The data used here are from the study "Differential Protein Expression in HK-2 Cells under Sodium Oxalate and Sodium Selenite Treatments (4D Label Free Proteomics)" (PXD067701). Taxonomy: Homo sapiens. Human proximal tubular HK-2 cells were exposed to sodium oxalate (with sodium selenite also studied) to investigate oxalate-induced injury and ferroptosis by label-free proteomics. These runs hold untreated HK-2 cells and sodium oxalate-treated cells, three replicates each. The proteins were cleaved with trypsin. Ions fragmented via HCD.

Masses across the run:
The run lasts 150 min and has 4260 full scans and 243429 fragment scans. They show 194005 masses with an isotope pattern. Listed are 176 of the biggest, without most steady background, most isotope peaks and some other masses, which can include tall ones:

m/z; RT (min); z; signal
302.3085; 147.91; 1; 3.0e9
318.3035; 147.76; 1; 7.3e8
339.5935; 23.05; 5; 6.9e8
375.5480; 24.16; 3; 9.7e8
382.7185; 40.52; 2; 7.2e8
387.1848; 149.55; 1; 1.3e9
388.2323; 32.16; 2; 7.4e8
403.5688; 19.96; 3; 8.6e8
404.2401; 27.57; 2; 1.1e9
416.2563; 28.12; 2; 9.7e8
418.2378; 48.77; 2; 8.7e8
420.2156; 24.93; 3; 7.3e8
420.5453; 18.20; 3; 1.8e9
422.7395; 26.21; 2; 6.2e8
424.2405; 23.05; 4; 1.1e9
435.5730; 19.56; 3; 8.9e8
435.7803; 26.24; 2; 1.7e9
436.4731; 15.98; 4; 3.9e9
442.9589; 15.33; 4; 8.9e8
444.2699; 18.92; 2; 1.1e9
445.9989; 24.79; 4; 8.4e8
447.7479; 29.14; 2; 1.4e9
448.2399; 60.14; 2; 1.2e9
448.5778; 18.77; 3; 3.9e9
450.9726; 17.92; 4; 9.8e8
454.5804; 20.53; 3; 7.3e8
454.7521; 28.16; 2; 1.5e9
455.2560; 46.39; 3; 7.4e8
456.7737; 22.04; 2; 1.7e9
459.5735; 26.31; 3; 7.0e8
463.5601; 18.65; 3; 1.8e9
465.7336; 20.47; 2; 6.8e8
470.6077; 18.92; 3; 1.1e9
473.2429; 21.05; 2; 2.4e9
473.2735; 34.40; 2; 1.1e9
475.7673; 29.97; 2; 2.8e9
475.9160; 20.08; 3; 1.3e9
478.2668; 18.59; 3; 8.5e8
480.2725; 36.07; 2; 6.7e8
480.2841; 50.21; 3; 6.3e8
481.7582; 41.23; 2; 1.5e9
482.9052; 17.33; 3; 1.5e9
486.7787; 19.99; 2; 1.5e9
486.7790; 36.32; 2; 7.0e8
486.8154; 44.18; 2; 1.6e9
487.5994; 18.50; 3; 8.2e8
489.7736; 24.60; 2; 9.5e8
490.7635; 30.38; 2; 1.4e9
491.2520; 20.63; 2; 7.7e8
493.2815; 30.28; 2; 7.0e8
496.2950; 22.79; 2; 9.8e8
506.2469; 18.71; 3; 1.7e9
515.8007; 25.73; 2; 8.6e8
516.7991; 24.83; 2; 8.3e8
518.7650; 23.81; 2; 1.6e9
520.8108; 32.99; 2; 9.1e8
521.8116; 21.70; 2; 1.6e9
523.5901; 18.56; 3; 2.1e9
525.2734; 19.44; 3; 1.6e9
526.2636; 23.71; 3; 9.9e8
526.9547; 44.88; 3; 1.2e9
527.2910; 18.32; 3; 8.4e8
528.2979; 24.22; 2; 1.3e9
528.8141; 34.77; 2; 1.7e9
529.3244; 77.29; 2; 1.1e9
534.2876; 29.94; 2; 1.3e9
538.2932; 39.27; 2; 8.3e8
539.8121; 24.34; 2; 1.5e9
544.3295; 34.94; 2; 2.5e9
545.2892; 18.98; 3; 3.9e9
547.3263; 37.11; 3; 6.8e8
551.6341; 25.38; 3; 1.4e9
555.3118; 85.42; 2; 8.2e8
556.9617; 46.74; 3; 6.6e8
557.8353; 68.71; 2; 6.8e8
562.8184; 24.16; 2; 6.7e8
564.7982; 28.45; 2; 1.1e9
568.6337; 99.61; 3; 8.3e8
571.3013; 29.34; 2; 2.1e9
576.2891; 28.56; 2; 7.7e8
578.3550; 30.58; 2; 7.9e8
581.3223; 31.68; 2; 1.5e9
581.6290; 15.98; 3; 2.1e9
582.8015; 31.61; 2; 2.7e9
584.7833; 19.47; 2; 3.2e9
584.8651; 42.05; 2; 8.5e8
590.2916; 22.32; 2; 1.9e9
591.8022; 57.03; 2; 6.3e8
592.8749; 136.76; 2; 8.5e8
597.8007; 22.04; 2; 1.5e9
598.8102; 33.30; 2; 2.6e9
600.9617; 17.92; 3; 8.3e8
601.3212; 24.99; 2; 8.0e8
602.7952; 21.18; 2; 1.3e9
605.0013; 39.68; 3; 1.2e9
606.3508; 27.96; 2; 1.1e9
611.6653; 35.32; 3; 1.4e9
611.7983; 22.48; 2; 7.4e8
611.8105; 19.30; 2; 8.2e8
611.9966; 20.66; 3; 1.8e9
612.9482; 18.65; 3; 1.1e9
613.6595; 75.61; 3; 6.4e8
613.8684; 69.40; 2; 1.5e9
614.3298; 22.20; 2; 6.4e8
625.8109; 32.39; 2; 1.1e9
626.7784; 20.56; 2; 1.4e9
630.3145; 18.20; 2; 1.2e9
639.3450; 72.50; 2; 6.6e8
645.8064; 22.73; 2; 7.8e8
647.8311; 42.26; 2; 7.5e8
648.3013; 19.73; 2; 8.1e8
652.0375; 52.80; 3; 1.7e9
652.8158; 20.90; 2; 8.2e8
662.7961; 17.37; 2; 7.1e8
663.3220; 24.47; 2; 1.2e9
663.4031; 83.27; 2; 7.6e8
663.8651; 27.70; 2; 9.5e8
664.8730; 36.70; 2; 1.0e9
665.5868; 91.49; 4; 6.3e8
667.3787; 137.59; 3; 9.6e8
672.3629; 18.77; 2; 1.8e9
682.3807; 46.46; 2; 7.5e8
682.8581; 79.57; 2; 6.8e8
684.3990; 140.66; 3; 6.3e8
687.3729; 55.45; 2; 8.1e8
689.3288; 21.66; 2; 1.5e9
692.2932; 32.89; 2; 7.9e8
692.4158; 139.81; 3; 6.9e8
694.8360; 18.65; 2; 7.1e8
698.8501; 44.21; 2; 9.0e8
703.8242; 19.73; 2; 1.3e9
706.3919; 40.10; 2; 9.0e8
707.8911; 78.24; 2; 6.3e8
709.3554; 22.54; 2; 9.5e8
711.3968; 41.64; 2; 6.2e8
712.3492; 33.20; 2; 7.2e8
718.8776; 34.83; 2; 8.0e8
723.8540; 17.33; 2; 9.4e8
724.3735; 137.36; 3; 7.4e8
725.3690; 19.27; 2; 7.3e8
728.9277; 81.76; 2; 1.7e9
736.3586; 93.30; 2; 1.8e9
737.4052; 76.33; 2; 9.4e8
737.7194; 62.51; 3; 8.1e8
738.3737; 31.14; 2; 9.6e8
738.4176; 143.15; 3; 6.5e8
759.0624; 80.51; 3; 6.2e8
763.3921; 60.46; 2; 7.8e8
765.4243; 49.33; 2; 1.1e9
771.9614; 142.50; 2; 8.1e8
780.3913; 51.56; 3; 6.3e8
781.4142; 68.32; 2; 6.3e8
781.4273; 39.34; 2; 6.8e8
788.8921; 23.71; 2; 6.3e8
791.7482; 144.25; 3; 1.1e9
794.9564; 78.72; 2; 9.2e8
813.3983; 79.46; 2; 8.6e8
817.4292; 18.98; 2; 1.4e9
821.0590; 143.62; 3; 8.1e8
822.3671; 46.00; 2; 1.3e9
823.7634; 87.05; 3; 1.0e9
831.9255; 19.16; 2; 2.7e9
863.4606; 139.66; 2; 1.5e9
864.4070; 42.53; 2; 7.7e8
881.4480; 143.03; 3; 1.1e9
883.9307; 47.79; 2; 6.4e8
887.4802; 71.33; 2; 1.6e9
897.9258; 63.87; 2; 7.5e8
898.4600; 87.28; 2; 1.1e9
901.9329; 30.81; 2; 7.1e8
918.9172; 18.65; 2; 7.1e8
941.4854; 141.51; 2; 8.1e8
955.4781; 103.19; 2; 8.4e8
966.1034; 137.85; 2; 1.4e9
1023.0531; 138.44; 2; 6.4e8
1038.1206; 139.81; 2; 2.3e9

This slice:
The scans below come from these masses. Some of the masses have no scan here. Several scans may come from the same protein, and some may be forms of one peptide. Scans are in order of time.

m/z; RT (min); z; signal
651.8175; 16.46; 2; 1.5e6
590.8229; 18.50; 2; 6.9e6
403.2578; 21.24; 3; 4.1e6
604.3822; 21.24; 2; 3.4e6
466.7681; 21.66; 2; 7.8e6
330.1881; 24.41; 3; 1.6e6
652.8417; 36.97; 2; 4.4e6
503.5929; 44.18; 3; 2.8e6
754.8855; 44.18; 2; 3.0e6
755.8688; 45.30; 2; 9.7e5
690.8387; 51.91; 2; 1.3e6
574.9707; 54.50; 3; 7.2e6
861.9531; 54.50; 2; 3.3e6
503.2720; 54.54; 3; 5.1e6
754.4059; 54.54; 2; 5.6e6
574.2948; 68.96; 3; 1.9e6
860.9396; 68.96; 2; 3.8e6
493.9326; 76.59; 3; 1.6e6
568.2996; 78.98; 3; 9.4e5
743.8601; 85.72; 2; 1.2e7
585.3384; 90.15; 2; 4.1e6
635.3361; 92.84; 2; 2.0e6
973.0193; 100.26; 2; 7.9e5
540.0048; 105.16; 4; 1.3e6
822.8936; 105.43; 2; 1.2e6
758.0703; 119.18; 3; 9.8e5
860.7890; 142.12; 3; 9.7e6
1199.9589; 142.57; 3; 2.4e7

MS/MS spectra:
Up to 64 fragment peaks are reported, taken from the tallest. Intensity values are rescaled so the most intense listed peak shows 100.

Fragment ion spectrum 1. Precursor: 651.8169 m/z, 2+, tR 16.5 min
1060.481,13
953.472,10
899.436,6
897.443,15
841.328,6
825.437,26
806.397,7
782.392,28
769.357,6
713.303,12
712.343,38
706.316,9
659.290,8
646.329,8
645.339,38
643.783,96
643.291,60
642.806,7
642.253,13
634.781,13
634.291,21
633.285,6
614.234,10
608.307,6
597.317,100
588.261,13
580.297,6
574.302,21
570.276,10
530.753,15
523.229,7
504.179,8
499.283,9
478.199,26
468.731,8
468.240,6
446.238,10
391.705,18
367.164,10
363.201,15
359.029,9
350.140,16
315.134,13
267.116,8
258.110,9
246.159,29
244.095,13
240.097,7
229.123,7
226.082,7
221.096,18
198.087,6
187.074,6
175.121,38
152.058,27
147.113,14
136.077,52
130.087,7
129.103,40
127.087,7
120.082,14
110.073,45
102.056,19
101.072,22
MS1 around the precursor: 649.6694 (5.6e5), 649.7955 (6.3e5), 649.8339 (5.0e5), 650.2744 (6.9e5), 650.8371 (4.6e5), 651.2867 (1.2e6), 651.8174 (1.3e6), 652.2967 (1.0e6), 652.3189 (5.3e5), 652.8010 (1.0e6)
Interpretation: YGEQIDPSTHR
Confidence: 0.99
Identified fragments:
m/z 101.072: Q immonium
m/z 102.056: E immonium
m/z 110.073: H immonium
m/z 136.077: Y immonium
m/z 175.121: y1
m/z 221.096: b2
m/z 315.134: int(GEQ)
m/z 350.140: b3
m/z 468.240: y8-H2O(2+)
m/z 468.731: y8-NH3(2+)
m/z 478.199: b4
m/z 570.276: y10(2+)
m/z 580.297: y5-NH3
m/z 597.317: y5
m/z 642.806: precursor-H2O(2+)
m/z 643.291: precursor-NH3(2+)
m/z 706.316: b6
m/z 712.343: y6
m/z 825.437: y7
m/z 953.472: y8

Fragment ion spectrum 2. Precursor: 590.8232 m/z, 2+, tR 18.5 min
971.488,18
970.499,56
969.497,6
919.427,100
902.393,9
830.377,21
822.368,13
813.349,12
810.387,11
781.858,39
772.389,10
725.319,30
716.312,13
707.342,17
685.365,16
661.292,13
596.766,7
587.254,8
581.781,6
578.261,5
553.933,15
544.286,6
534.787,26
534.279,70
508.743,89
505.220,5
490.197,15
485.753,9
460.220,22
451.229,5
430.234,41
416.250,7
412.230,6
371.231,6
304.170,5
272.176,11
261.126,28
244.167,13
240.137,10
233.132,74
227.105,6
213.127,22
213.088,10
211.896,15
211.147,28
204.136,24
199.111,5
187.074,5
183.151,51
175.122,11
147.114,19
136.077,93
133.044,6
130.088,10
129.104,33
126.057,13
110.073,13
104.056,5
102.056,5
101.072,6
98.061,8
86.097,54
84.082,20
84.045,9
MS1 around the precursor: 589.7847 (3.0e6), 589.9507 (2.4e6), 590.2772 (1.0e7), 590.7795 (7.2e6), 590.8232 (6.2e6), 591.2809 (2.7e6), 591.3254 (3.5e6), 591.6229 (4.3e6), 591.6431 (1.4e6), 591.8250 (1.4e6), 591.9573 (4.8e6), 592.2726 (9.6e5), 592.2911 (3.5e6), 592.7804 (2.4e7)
Interpretation: LPPTSPGDTAPK
Confidence: 0.99
Identified fragments:
m/z 84.082: K-NH3 immonium
m/z 86.097: L/I immonium
m/z 129.104: y1-H2O
m/z 130.088: y1-NH3
m/z 147.114: y1
m/z 183.151: a2
m/z 211.147: b2
m/z 244.167: y2
m/z 416.250: y4
m/z 485.753: y10(2+)
m/z 534.279: y11(2+)
m/z 685.365: y7
m/z 772.389: y8
m/z 970.499: y10

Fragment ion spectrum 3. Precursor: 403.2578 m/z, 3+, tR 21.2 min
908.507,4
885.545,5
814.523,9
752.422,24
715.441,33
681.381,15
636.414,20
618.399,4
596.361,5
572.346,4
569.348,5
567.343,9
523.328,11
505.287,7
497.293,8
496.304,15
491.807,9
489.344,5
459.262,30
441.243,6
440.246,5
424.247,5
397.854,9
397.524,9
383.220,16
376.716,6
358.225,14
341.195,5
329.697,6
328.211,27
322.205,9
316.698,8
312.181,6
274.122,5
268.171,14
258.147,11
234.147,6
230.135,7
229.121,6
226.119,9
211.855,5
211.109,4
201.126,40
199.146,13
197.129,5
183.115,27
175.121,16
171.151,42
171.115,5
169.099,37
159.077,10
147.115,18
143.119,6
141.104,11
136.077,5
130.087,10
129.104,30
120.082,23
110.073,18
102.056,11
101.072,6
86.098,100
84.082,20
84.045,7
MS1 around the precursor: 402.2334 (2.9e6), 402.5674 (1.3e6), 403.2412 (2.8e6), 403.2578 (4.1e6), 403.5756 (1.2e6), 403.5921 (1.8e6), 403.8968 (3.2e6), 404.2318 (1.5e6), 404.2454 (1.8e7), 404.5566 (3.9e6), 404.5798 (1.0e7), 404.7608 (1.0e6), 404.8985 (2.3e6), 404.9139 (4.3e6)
Interpretation: KPTPVLLPQSK
Confidence: 0.99
Identified fragments:
m/z 84.045: Q-NH3 immonium
m/z 84.082: K-NH3 immonium
m/z 86.098: L/I immonium
m/z 101.072: Q immonium
m/z 129.104: y1-H2O
m/z 130.087: y1-NH3
m/z 147.115: y1
m/z 230.135: y4(2+)
m/z 234.147: y2
m/z 459.262: y4
m/z 491.807: y9(2+)
m/z 523.328: b5
m/z 572.346: y5
m/z 618.399: b6-H2O
m/z 636.414: b6
Further peaks fit a co-eluting peptide: VVTGVANALAHR, 3+, precursor 403.24. Ions: y1 175.121, b2 199.146, y2 312.181, y3 383.220, y4 496.304, y5 567.343, y7 752.422

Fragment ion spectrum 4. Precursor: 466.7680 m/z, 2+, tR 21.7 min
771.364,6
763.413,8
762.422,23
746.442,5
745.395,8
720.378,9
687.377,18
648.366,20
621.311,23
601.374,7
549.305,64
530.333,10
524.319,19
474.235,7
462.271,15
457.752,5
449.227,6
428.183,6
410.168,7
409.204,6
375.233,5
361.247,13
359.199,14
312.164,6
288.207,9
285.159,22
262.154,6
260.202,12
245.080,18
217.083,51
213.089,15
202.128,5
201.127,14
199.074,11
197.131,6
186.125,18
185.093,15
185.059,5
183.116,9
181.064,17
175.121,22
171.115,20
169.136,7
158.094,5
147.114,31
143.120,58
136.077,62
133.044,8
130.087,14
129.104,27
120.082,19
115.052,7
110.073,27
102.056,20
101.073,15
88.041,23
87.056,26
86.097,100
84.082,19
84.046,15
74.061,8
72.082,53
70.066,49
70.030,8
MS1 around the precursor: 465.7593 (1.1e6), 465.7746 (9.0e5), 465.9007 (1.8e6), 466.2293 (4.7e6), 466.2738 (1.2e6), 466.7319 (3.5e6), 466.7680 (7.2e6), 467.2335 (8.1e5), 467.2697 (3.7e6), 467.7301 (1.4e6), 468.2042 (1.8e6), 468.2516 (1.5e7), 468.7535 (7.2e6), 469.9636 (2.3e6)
Interpretation: GLNVSSISR
Confidence: 0.99
Identified fragments:
m/z 72.082: V immonium
m/z 86.097: L/I immonium
m/z 87.056: N immonium
m/z 143.120: a2
m/z 158.094: y1-NH3
m/z 171.115: b2
m/z 175.121: y1
m/z 262.154: y2
m/z 285.159: b3
m/z 375.233: y3
m/z 462.271: y4
m/z 549.305: y5
m/z 648.366: y6
m/z 745.395: y7-NH3
m/z 762.422: y7

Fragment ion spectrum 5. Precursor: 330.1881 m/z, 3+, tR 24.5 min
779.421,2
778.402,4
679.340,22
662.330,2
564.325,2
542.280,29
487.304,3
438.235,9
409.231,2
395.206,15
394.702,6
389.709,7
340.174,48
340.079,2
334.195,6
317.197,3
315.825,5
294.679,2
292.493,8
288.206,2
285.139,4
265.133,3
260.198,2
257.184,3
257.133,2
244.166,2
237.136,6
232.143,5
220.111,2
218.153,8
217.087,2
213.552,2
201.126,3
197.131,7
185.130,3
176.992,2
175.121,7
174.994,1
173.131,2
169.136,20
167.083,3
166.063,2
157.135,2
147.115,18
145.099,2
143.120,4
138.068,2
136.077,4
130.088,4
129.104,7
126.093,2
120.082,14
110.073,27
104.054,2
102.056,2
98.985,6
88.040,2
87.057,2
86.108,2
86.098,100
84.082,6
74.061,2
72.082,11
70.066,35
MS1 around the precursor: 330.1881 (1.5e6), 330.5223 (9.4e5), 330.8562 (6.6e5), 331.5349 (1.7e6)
Interpretation: LPVHFYGR
Confidence: 0.99
Identified fragments:
m/z 70.066: P immonium
m/z 72.082: V immonium
m/z 86.098: L/I immonium
m/z 110.073: H immonium
m/z 120.082: F immonium
m/z 136.077: Y immonium
m/z 169.136: int(PV-CO)
m/z 175.121: y1
m/z 197.131: int(PV)
m/z 232.143: y2
m/z 237.136: int(VH)
m/z 285.139: int(HF)
m/z 292.493: y7(3+)
m/z 340.174: y5(2+)
m/z 389.709: y6(2+)
m/z 395.206: y3
m/z 438.235: y7(2+)
m/z 542.280: y4
m/z 679.340: y5

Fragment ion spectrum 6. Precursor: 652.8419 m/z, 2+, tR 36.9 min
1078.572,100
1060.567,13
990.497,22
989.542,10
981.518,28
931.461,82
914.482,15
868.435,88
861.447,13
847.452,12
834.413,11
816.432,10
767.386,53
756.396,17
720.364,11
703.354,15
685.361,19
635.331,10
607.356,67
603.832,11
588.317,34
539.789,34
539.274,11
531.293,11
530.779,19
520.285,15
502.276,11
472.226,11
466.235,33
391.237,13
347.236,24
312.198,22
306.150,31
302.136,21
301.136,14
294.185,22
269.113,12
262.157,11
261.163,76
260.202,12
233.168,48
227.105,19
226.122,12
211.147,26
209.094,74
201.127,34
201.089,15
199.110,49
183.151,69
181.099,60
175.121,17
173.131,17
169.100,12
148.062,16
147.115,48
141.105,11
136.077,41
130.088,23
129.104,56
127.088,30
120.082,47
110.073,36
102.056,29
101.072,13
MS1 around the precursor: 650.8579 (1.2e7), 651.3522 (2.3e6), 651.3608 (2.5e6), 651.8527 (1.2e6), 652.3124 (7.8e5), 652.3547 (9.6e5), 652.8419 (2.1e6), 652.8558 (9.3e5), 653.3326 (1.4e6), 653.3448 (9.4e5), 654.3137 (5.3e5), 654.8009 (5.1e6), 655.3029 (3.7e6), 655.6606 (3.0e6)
Interpretation: EPPLTC(+57.02)PYSLK
Confidence: 0.99
Identified fragments:
m/z 102.056: a1
m/z 129.104: y1-H2O
m/z 130.088: y1-NH3
m/z 136.077: Y immonium
m/z 147.115: y1
m/z 173.131: int(SL-CO)
m/z 183.151: int(PL-CO)
m/z 199.110: a2
m/z 201.127: int(SL)
m/z 209.094: b2-H2O
m/z 211.147: int(PL)
m/z 227.105: b2
m/z 260.202: y2
m/z 306.150: b3-H2O
m/z 347.236: y3
m/z 472.226: int(PLTC(+57.02))
m/z 520.285: b5-H2O
m/z 539.789: y9(2+)
m/z 588.317: y10(2+)
m/z 607.356: y5
m/z 767.386: y6
m/z 868.435: y7
m/z 981.518: y8
m/z 1060.567: y9-H2O
m/z 1078.572: y9

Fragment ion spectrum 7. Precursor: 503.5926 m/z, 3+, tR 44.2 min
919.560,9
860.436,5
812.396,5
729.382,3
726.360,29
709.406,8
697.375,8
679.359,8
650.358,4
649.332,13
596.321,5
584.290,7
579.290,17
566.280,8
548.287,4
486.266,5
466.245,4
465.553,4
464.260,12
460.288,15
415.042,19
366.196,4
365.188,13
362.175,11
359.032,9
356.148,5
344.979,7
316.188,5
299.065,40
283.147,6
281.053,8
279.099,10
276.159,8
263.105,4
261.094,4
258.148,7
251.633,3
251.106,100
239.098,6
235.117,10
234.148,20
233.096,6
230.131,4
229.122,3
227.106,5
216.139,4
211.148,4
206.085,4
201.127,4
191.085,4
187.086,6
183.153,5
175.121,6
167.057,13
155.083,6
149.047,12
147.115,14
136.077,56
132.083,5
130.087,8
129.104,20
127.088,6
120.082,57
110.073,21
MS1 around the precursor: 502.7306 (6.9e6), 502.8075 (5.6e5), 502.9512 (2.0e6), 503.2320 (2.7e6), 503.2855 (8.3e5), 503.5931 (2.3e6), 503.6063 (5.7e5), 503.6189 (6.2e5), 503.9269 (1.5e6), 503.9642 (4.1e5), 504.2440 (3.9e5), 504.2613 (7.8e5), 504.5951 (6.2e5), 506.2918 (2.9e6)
Interpretation: HPVYSLYFPEEK
Confidence: 0.99
Identified fragments:
m/z 110.073: H immonium
m/z 120.082: F immonium
m/z 129.104: y1-H2O
m/z 130.087: y1-NH3
m/z 136.077: Y immonium
m/z 147.115: y1
m/z 251.633: y4(2+)
m/z 258.148: y2-H2O
m/z 276.159: y2
m/z 356.148: int(PEE)
m/z 566.280: b5-H2O
m/z 579.290: y9-H2O(2+)
m/z 584.290: b5
m/z 649.332: y5
m/z 679.359: b6-H2O
m/z 697.375: b6
m/z 812.396: y6
m/z 860.436: b7

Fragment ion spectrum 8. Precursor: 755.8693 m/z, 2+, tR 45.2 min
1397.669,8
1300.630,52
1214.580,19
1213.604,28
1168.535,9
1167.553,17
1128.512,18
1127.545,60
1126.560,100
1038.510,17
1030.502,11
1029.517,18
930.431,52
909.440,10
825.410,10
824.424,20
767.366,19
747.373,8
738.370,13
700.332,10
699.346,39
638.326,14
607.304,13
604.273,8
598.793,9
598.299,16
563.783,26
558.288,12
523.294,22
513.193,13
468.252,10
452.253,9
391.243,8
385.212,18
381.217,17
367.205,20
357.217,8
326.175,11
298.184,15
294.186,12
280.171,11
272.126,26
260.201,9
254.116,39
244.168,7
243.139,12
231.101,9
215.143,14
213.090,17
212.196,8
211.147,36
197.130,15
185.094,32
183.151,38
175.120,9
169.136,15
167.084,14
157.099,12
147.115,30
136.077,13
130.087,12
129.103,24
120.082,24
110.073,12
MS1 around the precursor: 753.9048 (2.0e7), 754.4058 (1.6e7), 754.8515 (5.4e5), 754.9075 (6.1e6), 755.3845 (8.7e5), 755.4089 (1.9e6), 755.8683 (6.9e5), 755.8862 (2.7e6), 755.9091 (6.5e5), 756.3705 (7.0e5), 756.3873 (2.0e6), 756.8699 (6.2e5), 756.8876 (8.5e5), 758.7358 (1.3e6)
Interpretation: ETLEEDQQFMLK
Confidence: 0.90
Identified fragments:
m/z 120.082: F immonium
m/z 129.103: y1-H2O
m/z 130.087: y1-NH3
m/z 147.115: y1
m/z 213.090: b2-H2O
m/z 231.101: b2
m/z 260.201: y2
m/z 326.175: b3-H2O
m/z 391.243: y3
m/z 1038.510: y8
m/z 1167.553: y9

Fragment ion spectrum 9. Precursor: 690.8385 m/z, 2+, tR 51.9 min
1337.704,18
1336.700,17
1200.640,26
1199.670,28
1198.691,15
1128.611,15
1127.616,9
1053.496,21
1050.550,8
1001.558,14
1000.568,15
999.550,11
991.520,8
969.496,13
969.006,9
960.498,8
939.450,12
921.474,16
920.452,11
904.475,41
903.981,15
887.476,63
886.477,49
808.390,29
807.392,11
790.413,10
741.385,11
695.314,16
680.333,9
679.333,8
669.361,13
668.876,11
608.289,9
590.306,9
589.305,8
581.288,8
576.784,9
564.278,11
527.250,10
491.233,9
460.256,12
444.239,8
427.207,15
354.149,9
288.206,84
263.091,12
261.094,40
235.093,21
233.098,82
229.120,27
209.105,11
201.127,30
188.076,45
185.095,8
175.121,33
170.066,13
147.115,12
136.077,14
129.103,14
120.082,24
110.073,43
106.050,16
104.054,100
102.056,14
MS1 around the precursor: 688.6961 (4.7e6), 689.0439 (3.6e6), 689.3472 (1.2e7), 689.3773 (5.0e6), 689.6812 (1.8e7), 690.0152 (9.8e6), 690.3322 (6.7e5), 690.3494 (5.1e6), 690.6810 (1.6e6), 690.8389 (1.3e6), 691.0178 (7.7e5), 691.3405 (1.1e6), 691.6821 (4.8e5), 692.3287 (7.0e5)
Interpretation: DIVNMLMHHDR
Confidence: 0.99
Identified fragments:
m/z 104.054: M immonium
m/z 110.073: H immonium
m/z 175.121: y1
m/z 201.127: a2
m/z 229.120: b2
m/z 427.207: y3
m/z 527.250: y8(2+)
m/z 564.278: y4
m/z 576.784: y9(2+)
m/z 695.314: y5
m/z 808.390: y6
m/z 939.450: y7
m/z 1053.496: y8
Further peaks fit a co-eluting peptide: MEGGGAEVHAQLPSLEGDLR, 3+, precursor 689.35. Ions: b2 261.094, y2 288.206, y4 460.256, y8 886.477, y9 999.550, y10 1127.616

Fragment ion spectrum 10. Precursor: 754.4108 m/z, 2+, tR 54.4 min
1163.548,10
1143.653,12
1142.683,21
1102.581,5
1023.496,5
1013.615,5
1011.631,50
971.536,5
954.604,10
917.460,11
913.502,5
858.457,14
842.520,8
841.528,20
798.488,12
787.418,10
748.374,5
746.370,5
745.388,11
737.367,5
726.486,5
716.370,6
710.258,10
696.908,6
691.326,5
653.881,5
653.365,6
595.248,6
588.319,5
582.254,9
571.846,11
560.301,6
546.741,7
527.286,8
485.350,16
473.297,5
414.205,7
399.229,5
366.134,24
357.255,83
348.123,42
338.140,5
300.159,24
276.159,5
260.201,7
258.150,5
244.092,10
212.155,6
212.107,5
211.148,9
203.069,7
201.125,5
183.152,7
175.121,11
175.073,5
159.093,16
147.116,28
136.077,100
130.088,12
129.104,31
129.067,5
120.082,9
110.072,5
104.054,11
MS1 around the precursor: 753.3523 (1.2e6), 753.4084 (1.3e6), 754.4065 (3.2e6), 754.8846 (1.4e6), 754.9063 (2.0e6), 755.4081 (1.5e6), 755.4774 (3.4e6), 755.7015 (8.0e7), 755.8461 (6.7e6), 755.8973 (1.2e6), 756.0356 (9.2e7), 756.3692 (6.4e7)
Interpretation: DSYMGLDQIKPLK
Confidence: 0.90
Identified fragments:
m/z 104.054: M immonium
m/z 129.104: y1-H2O
m/z 130.088: y1-NH3
m/z 136.077: Y immonium
m/z 147.116: y1
m/z 175.073: a2
m/z 183.152: int(PL-CO)
m/z 203.069: b2
m/z 211.148: int(PL)
m/z 260.201: y2
m/z 338.140: a3
m/z 348.123: b3-H2O
m/z 357.255: y3
m/z 366.134: b3
m/z 414.205: int(GLDQ)
m/z 485.350: y4
m/z 571.846: y10(2+)
m/z 653.365: y11(2+)
m/z 726.486: y6
m/z 745.388: precursor-H2O(2+)
m/z 841.528: y7
m/z 954.604: y8
m/z 1011.631: y9
m/z 1142.683: y10

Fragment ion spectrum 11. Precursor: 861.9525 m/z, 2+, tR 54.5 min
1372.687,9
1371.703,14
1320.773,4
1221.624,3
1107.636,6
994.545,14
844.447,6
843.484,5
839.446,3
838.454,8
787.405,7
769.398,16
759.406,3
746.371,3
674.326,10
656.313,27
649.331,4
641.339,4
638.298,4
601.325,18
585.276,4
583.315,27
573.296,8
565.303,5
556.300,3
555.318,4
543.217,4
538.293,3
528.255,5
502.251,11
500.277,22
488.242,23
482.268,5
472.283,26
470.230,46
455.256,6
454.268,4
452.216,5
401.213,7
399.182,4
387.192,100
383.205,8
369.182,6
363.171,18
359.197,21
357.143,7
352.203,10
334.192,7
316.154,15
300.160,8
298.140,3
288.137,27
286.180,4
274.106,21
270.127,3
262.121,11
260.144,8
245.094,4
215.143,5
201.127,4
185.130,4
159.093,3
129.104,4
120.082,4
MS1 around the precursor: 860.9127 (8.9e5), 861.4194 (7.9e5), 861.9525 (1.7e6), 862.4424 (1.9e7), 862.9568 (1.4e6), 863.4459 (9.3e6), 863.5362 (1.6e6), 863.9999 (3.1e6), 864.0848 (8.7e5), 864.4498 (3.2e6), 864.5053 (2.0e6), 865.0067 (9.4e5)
Interpretation: ITHPVYSLYFPEEK
Confidence: 0.90
Identified fragments:
m/z 120.082: F immonium
m/z 129.104: y1-H2O
m/z 215.143: b2
m/z 334.192: b3-H2O
m/z 352.203: b3
m/z 387.192: y3-H2O
m/z 502.251: y4
m/z 649.331: y5
m/z 746.371: y12-NH3(2+)
m/z 1221.624: b10
m/z 1371.703: y11

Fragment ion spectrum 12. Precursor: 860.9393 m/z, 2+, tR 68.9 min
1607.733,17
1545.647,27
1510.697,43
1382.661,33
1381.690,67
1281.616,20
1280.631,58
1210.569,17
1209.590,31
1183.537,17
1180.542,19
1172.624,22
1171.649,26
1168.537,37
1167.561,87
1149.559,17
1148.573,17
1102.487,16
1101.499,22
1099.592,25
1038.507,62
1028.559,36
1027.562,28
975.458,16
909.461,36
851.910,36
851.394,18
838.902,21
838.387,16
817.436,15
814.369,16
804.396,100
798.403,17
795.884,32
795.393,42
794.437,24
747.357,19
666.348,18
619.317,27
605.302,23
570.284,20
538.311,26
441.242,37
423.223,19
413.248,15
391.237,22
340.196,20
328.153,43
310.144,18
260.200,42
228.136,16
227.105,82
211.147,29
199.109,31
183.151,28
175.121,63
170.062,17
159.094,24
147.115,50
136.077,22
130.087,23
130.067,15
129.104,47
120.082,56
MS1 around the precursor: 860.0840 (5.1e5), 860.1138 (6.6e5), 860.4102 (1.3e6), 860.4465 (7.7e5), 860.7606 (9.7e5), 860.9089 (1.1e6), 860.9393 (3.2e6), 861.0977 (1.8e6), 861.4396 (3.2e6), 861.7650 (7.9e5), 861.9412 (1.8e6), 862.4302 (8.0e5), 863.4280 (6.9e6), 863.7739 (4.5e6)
Relative to scan 8, the neutral mass is about 210.14 Da heavier. Shared peaks include scan 8's y1, y2, y3, y8 and y9. Moved by the same mass: scan 8's b2 to 441.242 (b4 here).
Interpretation: IPETLEEDQQFMLK
Confidence: 0.99
Identified fragments:
m/z 120.082: F immonium
m/z 129.104: y1-H2O
m/z 130.087: y1-NH3
m/z 147.115: y1
m/z 183.151: a2
m/z 199.109: int(PE-CO)
m/z 211.147: b2
m/z 227.105: int(PE)
m/z 260.200: y2
m/z 310.144: int(PET-H2O)
m/z 328.153: int(PET)
m/z 340.196: b3
m/z 391.237: y3
m/z 423.223: b4-H2O
m/z 441.242: b4
m/z 538.311: y4
m/z 570.284: int(PETLE)
m/z 747.357: y12-NH3(2+)
m/z 794.437: y6
m/z 795.393: y13-H2O(2+)
m/z 795.884: y13-NH3(2+)
m/z 804.396: y13(2+)
m/z 909.461: y7
m/z 1038.507: y8
m/z 1149.559: y9-H2O
m/z 1167.561: y9
m/z 1183.537: b10
m/z 1280.631: y10
m/z 1381.690: y11
m/z 1510.697: y12

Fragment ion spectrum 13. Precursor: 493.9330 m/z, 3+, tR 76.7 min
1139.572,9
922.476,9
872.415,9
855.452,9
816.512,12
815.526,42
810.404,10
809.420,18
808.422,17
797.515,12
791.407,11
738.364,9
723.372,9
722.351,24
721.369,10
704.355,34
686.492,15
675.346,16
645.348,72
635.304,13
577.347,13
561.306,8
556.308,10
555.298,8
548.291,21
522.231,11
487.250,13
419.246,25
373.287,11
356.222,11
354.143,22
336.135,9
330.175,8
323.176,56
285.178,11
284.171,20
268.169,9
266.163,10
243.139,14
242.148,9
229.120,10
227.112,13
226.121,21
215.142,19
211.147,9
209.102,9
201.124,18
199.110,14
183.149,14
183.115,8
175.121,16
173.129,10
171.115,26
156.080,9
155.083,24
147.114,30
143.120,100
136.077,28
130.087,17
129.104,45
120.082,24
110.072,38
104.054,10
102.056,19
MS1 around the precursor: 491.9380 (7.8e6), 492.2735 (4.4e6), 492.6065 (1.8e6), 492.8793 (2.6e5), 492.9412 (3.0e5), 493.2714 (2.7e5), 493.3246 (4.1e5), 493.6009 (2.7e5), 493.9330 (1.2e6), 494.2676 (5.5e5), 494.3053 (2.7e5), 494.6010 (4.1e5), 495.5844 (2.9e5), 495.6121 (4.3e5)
Interpretation: DTHPALSIPELMR
Confidence: 0.99
Identified fragments:
m/z 102.056: E immonium
m/z 104.054: M immonium
m/z 110.072: H immonium
m/z 175.121: y1
m/z 323.176: y5(2+)
m/z 336.135: b3-H2O
m/z 354.143: b3
m/z 419.246: y3
m/z 522.231: b5
m/z 548.291: y4
m/z 555.298: y10-NH3(2+)
m/z 635.304: b6
m/z 645.348: y5
m/z 722.351: b7

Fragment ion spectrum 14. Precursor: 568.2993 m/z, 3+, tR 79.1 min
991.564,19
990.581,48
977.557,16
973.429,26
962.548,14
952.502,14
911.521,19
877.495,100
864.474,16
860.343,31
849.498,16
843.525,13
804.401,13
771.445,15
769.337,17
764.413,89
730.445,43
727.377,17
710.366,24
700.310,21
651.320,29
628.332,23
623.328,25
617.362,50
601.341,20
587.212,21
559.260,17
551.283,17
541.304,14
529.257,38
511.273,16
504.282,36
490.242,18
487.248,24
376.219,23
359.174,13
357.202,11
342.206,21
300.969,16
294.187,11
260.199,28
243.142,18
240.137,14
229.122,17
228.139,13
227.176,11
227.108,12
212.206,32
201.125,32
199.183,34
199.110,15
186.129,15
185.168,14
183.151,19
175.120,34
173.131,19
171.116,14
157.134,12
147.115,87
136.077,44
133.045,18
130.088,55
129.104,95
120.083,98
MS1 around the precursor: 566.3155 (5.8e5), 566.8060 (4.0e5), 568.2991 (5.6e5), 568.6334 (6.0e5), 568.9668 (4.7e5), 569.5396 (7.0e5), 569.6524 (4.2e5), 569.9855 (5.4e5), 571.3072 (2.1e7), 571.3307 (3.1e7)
Interpretation: DNHGYIC(+57.02)LLIQGATK
Confidence: 0.99
Identified fragments:
m/z 129.104: y1-H2O
m/z 130.088: y1-NH3
m/z 136.077: Y immonium
m/z 147.115: y1
m/z 376.219: y4
m/z 487.248: y5-NH3
m/z 504.282: y5
m/z 587.212: b5
m/z 617.362: y6
m/z 700.310: b6
m/z 730.445: y7
m/z 843.525: y8
m/z 860.343: b7
m/z 973.429: b8

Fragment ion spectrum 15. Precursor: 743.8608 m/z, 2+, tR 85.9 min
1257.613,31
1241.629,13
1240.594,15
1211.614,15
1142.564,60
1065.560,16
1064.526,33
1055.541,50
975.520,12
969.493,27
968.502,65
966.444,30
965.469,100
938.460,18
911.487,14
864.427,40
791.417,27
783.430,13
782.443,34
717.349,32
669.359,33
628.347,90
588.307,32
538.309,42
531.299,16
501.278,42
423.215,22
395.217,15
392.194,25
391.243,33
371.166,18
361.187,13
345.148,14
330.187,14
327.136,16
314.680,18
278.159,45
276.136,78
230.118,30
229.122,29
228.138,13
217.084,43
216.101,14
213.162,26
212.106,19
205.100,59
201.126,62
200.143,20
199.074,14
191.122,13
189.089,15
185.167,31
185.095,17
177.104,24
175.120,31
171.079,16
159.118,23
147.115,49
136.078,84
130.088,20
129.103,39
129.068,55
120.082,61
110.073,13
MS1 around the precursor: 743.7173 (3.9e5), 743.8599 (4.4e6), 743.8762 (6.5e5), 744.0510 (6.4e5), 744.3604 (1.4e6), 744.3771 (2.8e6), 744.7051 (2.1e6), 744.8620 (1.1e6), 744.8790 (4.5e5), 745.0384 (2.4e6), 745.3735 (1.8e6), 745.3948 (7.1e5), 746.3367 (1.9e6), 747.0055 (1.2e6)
Interpretation: GATDSSGELMFLMK
Confidence: 0.99
Identified fragments:
m/z 120.082: F immonium
m/z 129.068: b2
m/z 129.103: y1-H2O
m/z 130.088: y1-NH3
m/z 147.115: y1
m/z 212.106: b3-H2O
m/z 230.118: b3
m/z 278.159: y2
m/z 327.136: b4-H2O
m/z 345.148: b4
m/z 391.243: y3
m/z 538.309: y4
m/z 669.359: y5
m/z 782.443: y6
m/z 911.487: y7
m/z 968.502: y8
m/z 1055.541: y9
m/z 1142.564: y10
m/z 1240.594: y11-NH3
m/z 1257.613: y11

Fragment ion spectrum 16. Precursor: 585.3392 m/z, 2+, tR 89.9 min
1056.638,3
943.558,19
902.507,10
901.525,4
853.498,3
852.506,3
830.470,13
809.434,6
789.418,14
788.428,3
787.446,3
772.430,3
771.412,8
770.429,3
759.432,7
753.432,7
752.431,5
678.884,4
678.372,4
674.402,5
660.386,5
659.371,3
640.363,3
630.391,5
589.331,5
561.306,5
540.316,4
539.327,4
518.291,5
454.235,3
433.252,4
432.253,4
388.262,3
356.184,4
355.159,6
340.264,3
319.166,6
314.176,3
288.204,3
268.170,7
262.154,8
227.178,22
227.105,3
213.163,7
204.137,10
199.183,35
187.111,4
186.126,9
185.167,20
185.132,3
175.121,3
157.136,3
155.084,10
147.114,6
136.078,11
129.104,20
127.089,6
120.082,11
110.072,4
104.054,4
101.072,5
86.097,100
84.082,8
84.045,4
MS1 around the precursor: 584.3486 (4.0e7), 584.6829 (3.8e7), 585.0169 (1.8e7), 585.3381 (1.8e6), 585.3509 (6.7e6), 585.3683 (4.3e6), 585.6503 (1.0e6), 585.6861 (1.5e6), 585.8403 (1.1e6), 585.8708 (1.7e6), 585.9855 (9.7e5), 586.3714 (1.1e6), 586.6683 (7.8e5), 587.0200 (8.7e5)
Interpretation: GPLLDILADSR
Confidence: 0.99
Identified fragments:
m/z 86.097: L/I immonium
m/z 127.089: a2
m/z 155.084: b2
m/z 175.121: y1
m/z 262.154: y2
m/z 268.170: b3
m/z 561.306: y5
m/z 674.402: y6
m/z 771.412: y7-H2O
m/z 789.418: y7
m/z 902.507: y8

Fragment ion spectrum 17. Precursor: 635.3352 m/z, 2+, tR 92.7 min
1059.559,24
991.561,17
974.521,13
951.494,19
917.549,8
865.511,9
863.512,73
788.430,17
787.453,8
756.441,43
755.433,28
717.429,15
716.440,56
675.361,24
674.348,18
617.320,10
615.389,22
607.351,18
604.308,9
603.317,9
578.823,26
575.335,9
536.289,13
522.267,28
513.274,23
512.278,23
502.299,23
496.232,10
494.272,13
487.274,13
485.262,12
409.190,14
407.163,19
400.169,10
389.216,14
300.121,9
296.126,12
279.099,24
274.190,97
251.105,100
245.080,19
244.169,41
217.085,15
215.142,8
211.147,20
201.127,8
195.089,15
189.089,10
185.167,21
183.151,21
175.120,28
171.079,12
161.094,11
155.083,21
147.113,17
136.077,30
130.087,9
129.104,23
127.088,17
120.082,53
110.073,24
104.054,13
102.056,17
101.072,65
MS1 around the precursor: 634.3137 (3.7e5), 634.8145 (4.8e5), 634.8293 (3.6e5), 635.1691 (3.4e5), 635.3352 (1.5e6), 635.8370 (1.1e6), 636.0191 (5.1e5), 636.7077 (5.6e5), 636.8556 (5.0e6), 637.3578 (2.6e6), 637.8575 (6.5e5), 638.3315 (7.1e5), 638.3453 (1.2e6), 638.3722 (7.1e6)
Interpretation: DYQFTILDVR
Confidence: 0.99
Identified fragments:
m/z 101.072: Q immonium
m/z 120.082: F immonium
m/z 136.077: Y immonium
m/z 175.120: y1
m/z 215.142: int(TI)
m/z 251.105: a2
m/z 274.190: y2
m/z 279.099: b2
m/z 389.216: y3
m/z 407.163: b3
m/z 487.274: y8-H2O(2+)
m/z 502.299: y4
m/z 615.389: y5
m/z 716.440: y6
m/z 863.512: y7
m/z 974.521: y8-NH3
m/z 991.561: y8

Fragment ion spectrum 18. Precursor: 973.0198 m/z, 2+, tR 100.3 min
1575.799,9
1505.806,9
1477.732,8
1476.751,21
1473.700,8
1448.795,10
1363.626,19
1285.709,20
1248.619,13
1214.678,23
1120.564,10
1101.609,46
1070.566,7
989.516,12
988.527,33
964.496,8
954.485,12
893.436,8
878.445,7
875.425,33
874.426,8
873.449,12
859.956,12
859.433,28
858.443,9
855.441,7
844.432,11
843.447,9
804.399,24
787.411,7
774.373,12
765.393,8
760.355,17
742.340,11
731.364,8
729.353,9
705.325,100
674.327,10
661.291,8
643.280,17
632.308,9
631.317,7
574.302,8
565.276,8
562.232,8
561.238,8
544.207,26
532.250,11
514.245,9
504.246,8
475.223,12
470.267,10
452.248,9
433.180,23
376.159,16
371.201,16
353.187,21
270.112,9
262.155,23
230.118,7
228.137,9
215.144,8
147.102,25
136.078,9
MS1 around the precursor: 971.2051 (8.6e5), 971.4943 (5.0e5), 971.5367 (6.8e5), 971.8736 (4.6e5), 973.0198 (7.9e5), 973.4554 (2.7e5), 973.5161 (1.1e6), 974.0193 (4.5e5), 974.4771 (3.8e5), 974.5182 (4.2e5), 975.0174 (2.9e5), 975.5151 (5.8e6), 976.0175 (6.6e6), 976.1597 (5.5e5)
Interpretation: VAGPN(+0.98)GYAILLAVPGSSDSR
Confidence: 0.95
Identified fragments:
m/z 136.078: Y immonium
m/z 228.137: b3
m/z 262.155: y2
m/z 270.112: int(GPN(+0.98))
m/z 433.180: int(PN(+0.98)GY)
m/z 643.280: b7-NH3
m/z 705.325: y7
m/z 804.399: y8
m/z 844.432: b9
m/z 859.433: y17(2+)
m/z 875.425: y9
m/z 964.496: precursor-NH3(2+)
m/z 988.527: y10
m/z 1101.609: y11
m/z 1214.678: y12
m/z 1285.709: y13
m/z 1448.795: y14
m/z 1505.806: y15

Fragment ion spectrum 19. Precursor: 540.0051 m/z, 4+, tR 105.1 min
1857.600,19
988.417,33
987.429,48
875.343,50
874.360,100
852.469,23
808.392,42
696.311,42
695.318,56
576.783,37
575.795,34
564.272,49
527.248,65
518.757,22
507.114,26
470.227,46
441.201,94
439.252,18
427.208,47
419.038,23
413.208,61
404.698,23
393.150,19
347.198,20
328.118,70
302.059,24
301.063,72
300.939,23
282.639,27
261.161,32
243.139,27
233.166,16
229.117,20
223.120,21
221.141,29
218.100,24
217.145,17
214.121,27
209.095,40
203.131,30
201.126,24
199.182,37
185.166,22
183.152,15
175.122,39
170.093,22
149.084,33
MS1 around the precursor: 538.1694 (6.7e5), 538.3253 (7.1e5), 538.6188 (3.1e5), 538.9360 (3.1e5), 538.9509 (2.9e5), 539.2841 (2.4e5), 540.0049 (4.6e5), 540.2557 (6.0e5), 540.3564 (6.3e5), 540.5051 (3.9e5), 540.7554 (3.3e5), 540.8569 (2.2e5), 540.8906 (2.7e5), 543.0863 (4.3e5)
Compared with scan 9, the neutral mass is about 776.33 Da heavier. The peaks in common include that scan's y1, y3, y4, y5, y6, y8(2+) and y9(2+).
Interpretation: EPDC(+57.02)FKDIVNMLMHHDR
Confidence: 0.99
Identified fragments:
m/z 175.122: y1
m/z 209.095: b2-H2O
m/z 282.639: y4(2+)
m/z 404.698: y6(2+)
m/z 427.208: y3
m/z 470.227: y7(2+)
m/z 527.248: y8(2+)
m/z 564.272: y4
m/z 576.783: y9(2+)
m/z 695.318: y5
m/z 808.392: y6
m/z 874.360: b7-H2O
m/z 875.343: b7-NH3
m/z 987.429: b8-H2O
m/z 988.417: b8-NH3

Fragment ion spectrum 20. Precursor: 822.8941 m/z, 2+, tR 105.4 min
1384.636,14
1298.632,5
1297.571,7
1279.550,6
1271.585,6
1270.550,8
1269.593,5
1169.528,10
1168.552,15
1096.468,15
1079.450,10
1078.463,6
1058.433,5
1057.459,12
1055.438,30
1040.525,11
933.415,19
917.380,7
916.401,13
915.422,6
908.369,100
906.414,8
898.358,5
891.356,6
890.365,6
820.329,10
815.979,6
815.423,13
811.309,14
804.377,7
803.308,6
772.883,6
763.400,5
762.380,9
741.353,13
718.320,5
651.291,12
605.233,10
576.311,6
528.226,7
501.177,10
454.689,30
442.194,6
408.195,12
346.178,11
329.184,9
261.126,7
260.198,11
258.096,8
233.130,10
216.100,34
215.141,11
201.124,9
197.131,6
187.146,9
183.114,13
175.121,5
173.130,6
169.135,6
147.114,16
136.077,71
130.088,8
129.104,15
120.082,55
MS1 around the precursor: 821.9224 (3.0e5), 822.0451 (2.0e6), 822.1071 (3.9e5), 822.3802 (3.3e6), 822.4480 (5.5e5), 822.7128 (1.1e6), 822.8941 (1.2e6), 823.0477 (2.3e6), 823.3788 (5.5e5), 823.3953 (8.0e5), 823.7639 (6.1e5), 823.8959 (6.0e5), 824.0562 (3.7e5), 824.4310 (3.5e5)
Interpretation: YPSEQMFWNAMLK
Confidence: 0.99
Identified fragments:
m/z 120.082: F immonium
m/z 129.104: y1-H2O
m/z 130.088: y1-NH3
m/z 136.077: Y immonium
m/z 147.114: y1
m/z 233.130: a2
m/z 260.198: y2
m/z 261.126: b2
m/z 442.194: int(PSEQ)
m/z 576.311: y5
m/z 741.353: y12(2+)
m/z 1040.525: y8
m/z 1168.552: y9
m/z 1384.636: y11

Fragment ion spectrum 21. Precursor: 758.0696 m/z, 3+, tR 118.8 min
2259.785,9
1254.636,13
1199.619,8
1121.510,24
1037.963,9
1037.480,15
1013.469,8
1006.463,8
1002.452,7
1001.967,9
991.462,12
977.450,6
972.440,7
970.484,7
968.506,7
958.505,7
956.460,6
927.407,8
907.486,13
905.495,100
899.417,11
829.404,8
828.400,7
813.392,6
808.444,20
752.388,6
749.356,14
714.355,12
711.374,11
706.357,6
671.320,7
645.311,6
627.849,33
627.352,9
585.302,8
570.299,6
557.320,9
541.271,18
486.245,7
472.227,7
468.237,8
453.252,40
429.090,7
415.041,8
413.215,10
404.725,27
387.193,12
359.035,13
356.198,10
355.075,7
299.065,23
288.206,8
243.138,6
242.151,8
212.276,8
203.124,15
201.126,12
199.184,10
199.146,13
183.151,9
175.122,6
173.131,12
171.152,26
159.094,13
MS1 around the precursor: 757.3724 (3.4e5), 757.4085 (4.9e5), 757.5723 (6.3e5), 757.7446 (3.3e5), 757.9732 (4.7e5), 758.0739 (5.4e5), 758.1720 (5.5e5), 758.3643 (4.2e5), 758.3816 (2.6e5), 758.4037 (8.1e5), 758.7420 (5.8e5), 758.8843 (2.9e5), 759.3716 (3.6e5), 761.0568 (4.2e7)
Interpretation: EIWGVEPSDLQIPPPNIPRD
Confidence: 0.90
Identified fragments:
m/z 159.094: W immonium
m/z 243.138: b2
m/z 356.198: y6(2+)
m/z 404.725: y7(2+)
m/z 453.252: y8(2+)
m/z 468.237: b4-H2O
m/z 472.227: int(WGVE)
m/z 486.245: b4
m/z 541.271: int(PSDLQ)
m/z 585.302: b5
m/z 714.355: b6
m/z 752.388: precursor-NH3(3+)
m/z 808.444: y7
m/z 905.495: y8
m/z 1013.469: b9

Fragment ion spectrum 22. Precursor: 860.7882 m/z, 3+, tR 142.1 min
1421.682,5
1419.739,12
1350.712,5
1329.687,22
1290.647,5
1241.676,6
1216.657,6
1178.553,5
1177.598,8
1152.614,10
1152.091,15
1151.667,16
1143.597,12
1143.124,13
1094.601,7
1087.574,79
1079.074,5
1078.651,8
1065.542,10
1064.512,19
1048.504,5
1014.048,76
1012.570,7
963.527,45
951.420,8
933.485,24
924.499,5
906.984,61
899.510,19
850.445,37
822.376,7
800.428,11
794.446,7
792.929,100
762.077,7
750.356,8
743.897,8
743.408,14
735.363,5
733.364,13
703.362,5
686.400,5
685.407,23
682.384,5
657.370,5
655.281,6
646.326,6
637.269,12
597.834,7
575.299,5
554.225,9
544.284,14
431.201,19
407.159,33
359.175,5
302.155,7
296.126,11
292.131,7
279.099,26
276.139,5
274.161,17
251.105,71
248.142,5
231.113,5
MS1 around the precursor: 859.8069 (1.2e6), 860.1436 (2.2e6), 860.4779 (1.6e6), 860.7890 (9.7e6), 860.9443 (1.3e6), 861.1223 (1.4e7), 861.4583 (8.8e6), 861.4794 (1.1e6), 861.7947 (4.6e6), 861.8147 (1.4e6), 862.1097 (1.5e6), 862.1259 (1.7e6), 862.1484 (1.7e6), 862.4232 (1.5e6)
Interpretation: DYQFTILDVRPALDSLSAVWDR
Confidence: 0.99
Identified fragments:
m/z 251.105: a2
m/z 279.099: b2
m/z 292.131: int(YQ)
m/z 407.159: b3
m/z 554.225: b4
m/z 575.299: y4
m/z 637.269: b5-H2O
m/z 646.326: y5
m/z 655.281: b5
m/z 733.364: y6
m/z 743.408: y13(2+)
m/z 750.356: b6-H2O
m/z 792.929: y14(2+)
m/z 850.445: y15(2+)
m/z 906.984: y16(2+)
m/z 933.485: y8
m/z 963.527: y17(2+)
m/z 1014.048: y18(2+)
m/z 1048.504: y9
m/z 1079.074: y19-NH3(2+)
m/z 1087.574: y19(2+)
m/z 1143.597: y10-H2O
m/z 1329.687: y12
m/z 1419.739: b12

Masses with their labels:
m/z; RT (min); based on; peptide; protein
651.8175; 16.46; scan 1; YGEQIDPSTHR; CNPY2
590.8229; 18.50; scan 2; LPPTSPGDTAPK; MOGS
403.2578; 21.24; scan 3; KPTPVLLPQSK; SEC63
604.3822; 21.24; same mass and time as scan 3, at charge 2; KPTPVLLPQSK; SEC63
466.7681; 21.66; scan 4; GLNVSSISR; SARNP
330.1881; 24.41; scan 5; LPVHFYGR; PYGB
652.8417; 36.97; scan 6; EPPLTC(+57.02)PYSLK; SEC63
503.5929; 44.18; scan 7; HPVYSLYFPEEK; SEC63
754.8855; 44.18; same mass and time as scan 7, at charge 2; HPVYSLYFPEEK; SEC63
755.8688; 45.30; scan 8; ETLEEDQQFMLK; SEC63
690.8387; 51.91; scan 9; DIVNMLMHHDR; PYGB (or a close relative)
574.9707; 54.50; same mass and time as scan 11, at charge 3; ITHPVYSLYFPEEK; SEC63
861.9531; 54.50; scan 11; ITHPVYSLYFPEEK; SEC63
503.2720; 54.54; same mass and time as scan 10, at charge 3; DSYMGLDQIKPLK; SEC63
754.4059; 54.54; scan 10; DSYMGLDQIKPLK; SEC63
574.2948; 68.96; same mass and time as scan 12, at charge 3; IPETLEEDQQFMLK; SEC63
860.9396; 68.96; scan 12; IPETLEEDQQFMLK; SEC63
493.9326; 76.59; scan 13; DTHPALSIPELMR; PYGB
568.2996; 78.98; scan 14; DNHGYIC(+57.02)LLIQGATK; PALLD
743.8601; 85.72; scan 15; GATDSSGELMFLMK; CBX3 (or a close relative)
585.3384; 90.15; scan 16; GPLLDILADSR; MOGS
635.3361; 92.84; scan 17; DYQFTILDVR; HCCS
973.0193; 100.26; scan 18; VAGPN(+0.98)GYAILLAVPGSSDSR; RBM15
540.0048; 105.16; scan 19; EPDC(+57.02)FKDIVNMLMHHDR; PYGB
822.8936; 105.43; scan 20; YPSEQMFWNAMLK; HCCS
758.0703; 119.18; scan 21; EIWGVEPSDLQIPPPNIPRD; PYGB
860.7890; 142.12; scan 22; DYQFTILDVRPALDSLSAVWDR; HCCS
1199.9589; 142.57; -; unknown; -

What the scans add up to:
- Scans 2 and 16: 2 peptides of Mannosyl-oligosaccharide glucosidase (MOGS, Q13724). These scans cover residues 245-256 and 710-720 of its 837 residues.
- Scans 3, 6, 7, 8, 10, 11 and 12: 7 peptides of Translocation protein SEC63 homolog (SEC63, Q9UGP8). These scans cover residues 290-300, 314-327, 535-545, 634-647 and 701-713 of its 760 residues.
- Scans 5, 9, 13, 19 and 21: 5 peptides of Glycogen phosphorylase, brain form (PYGB, P11216). These scans cover residues 199-206, 340-352, 755-771 and 824-843 of its 843 residues. 1 of the peptides could also come from a close relative.
- Scans 17, 20 and 22: 3 peptides of Holocytochrome c-type synthase (HCCS, P53701). These scans cover residues 120-132 and 237-258 of its 268 residues.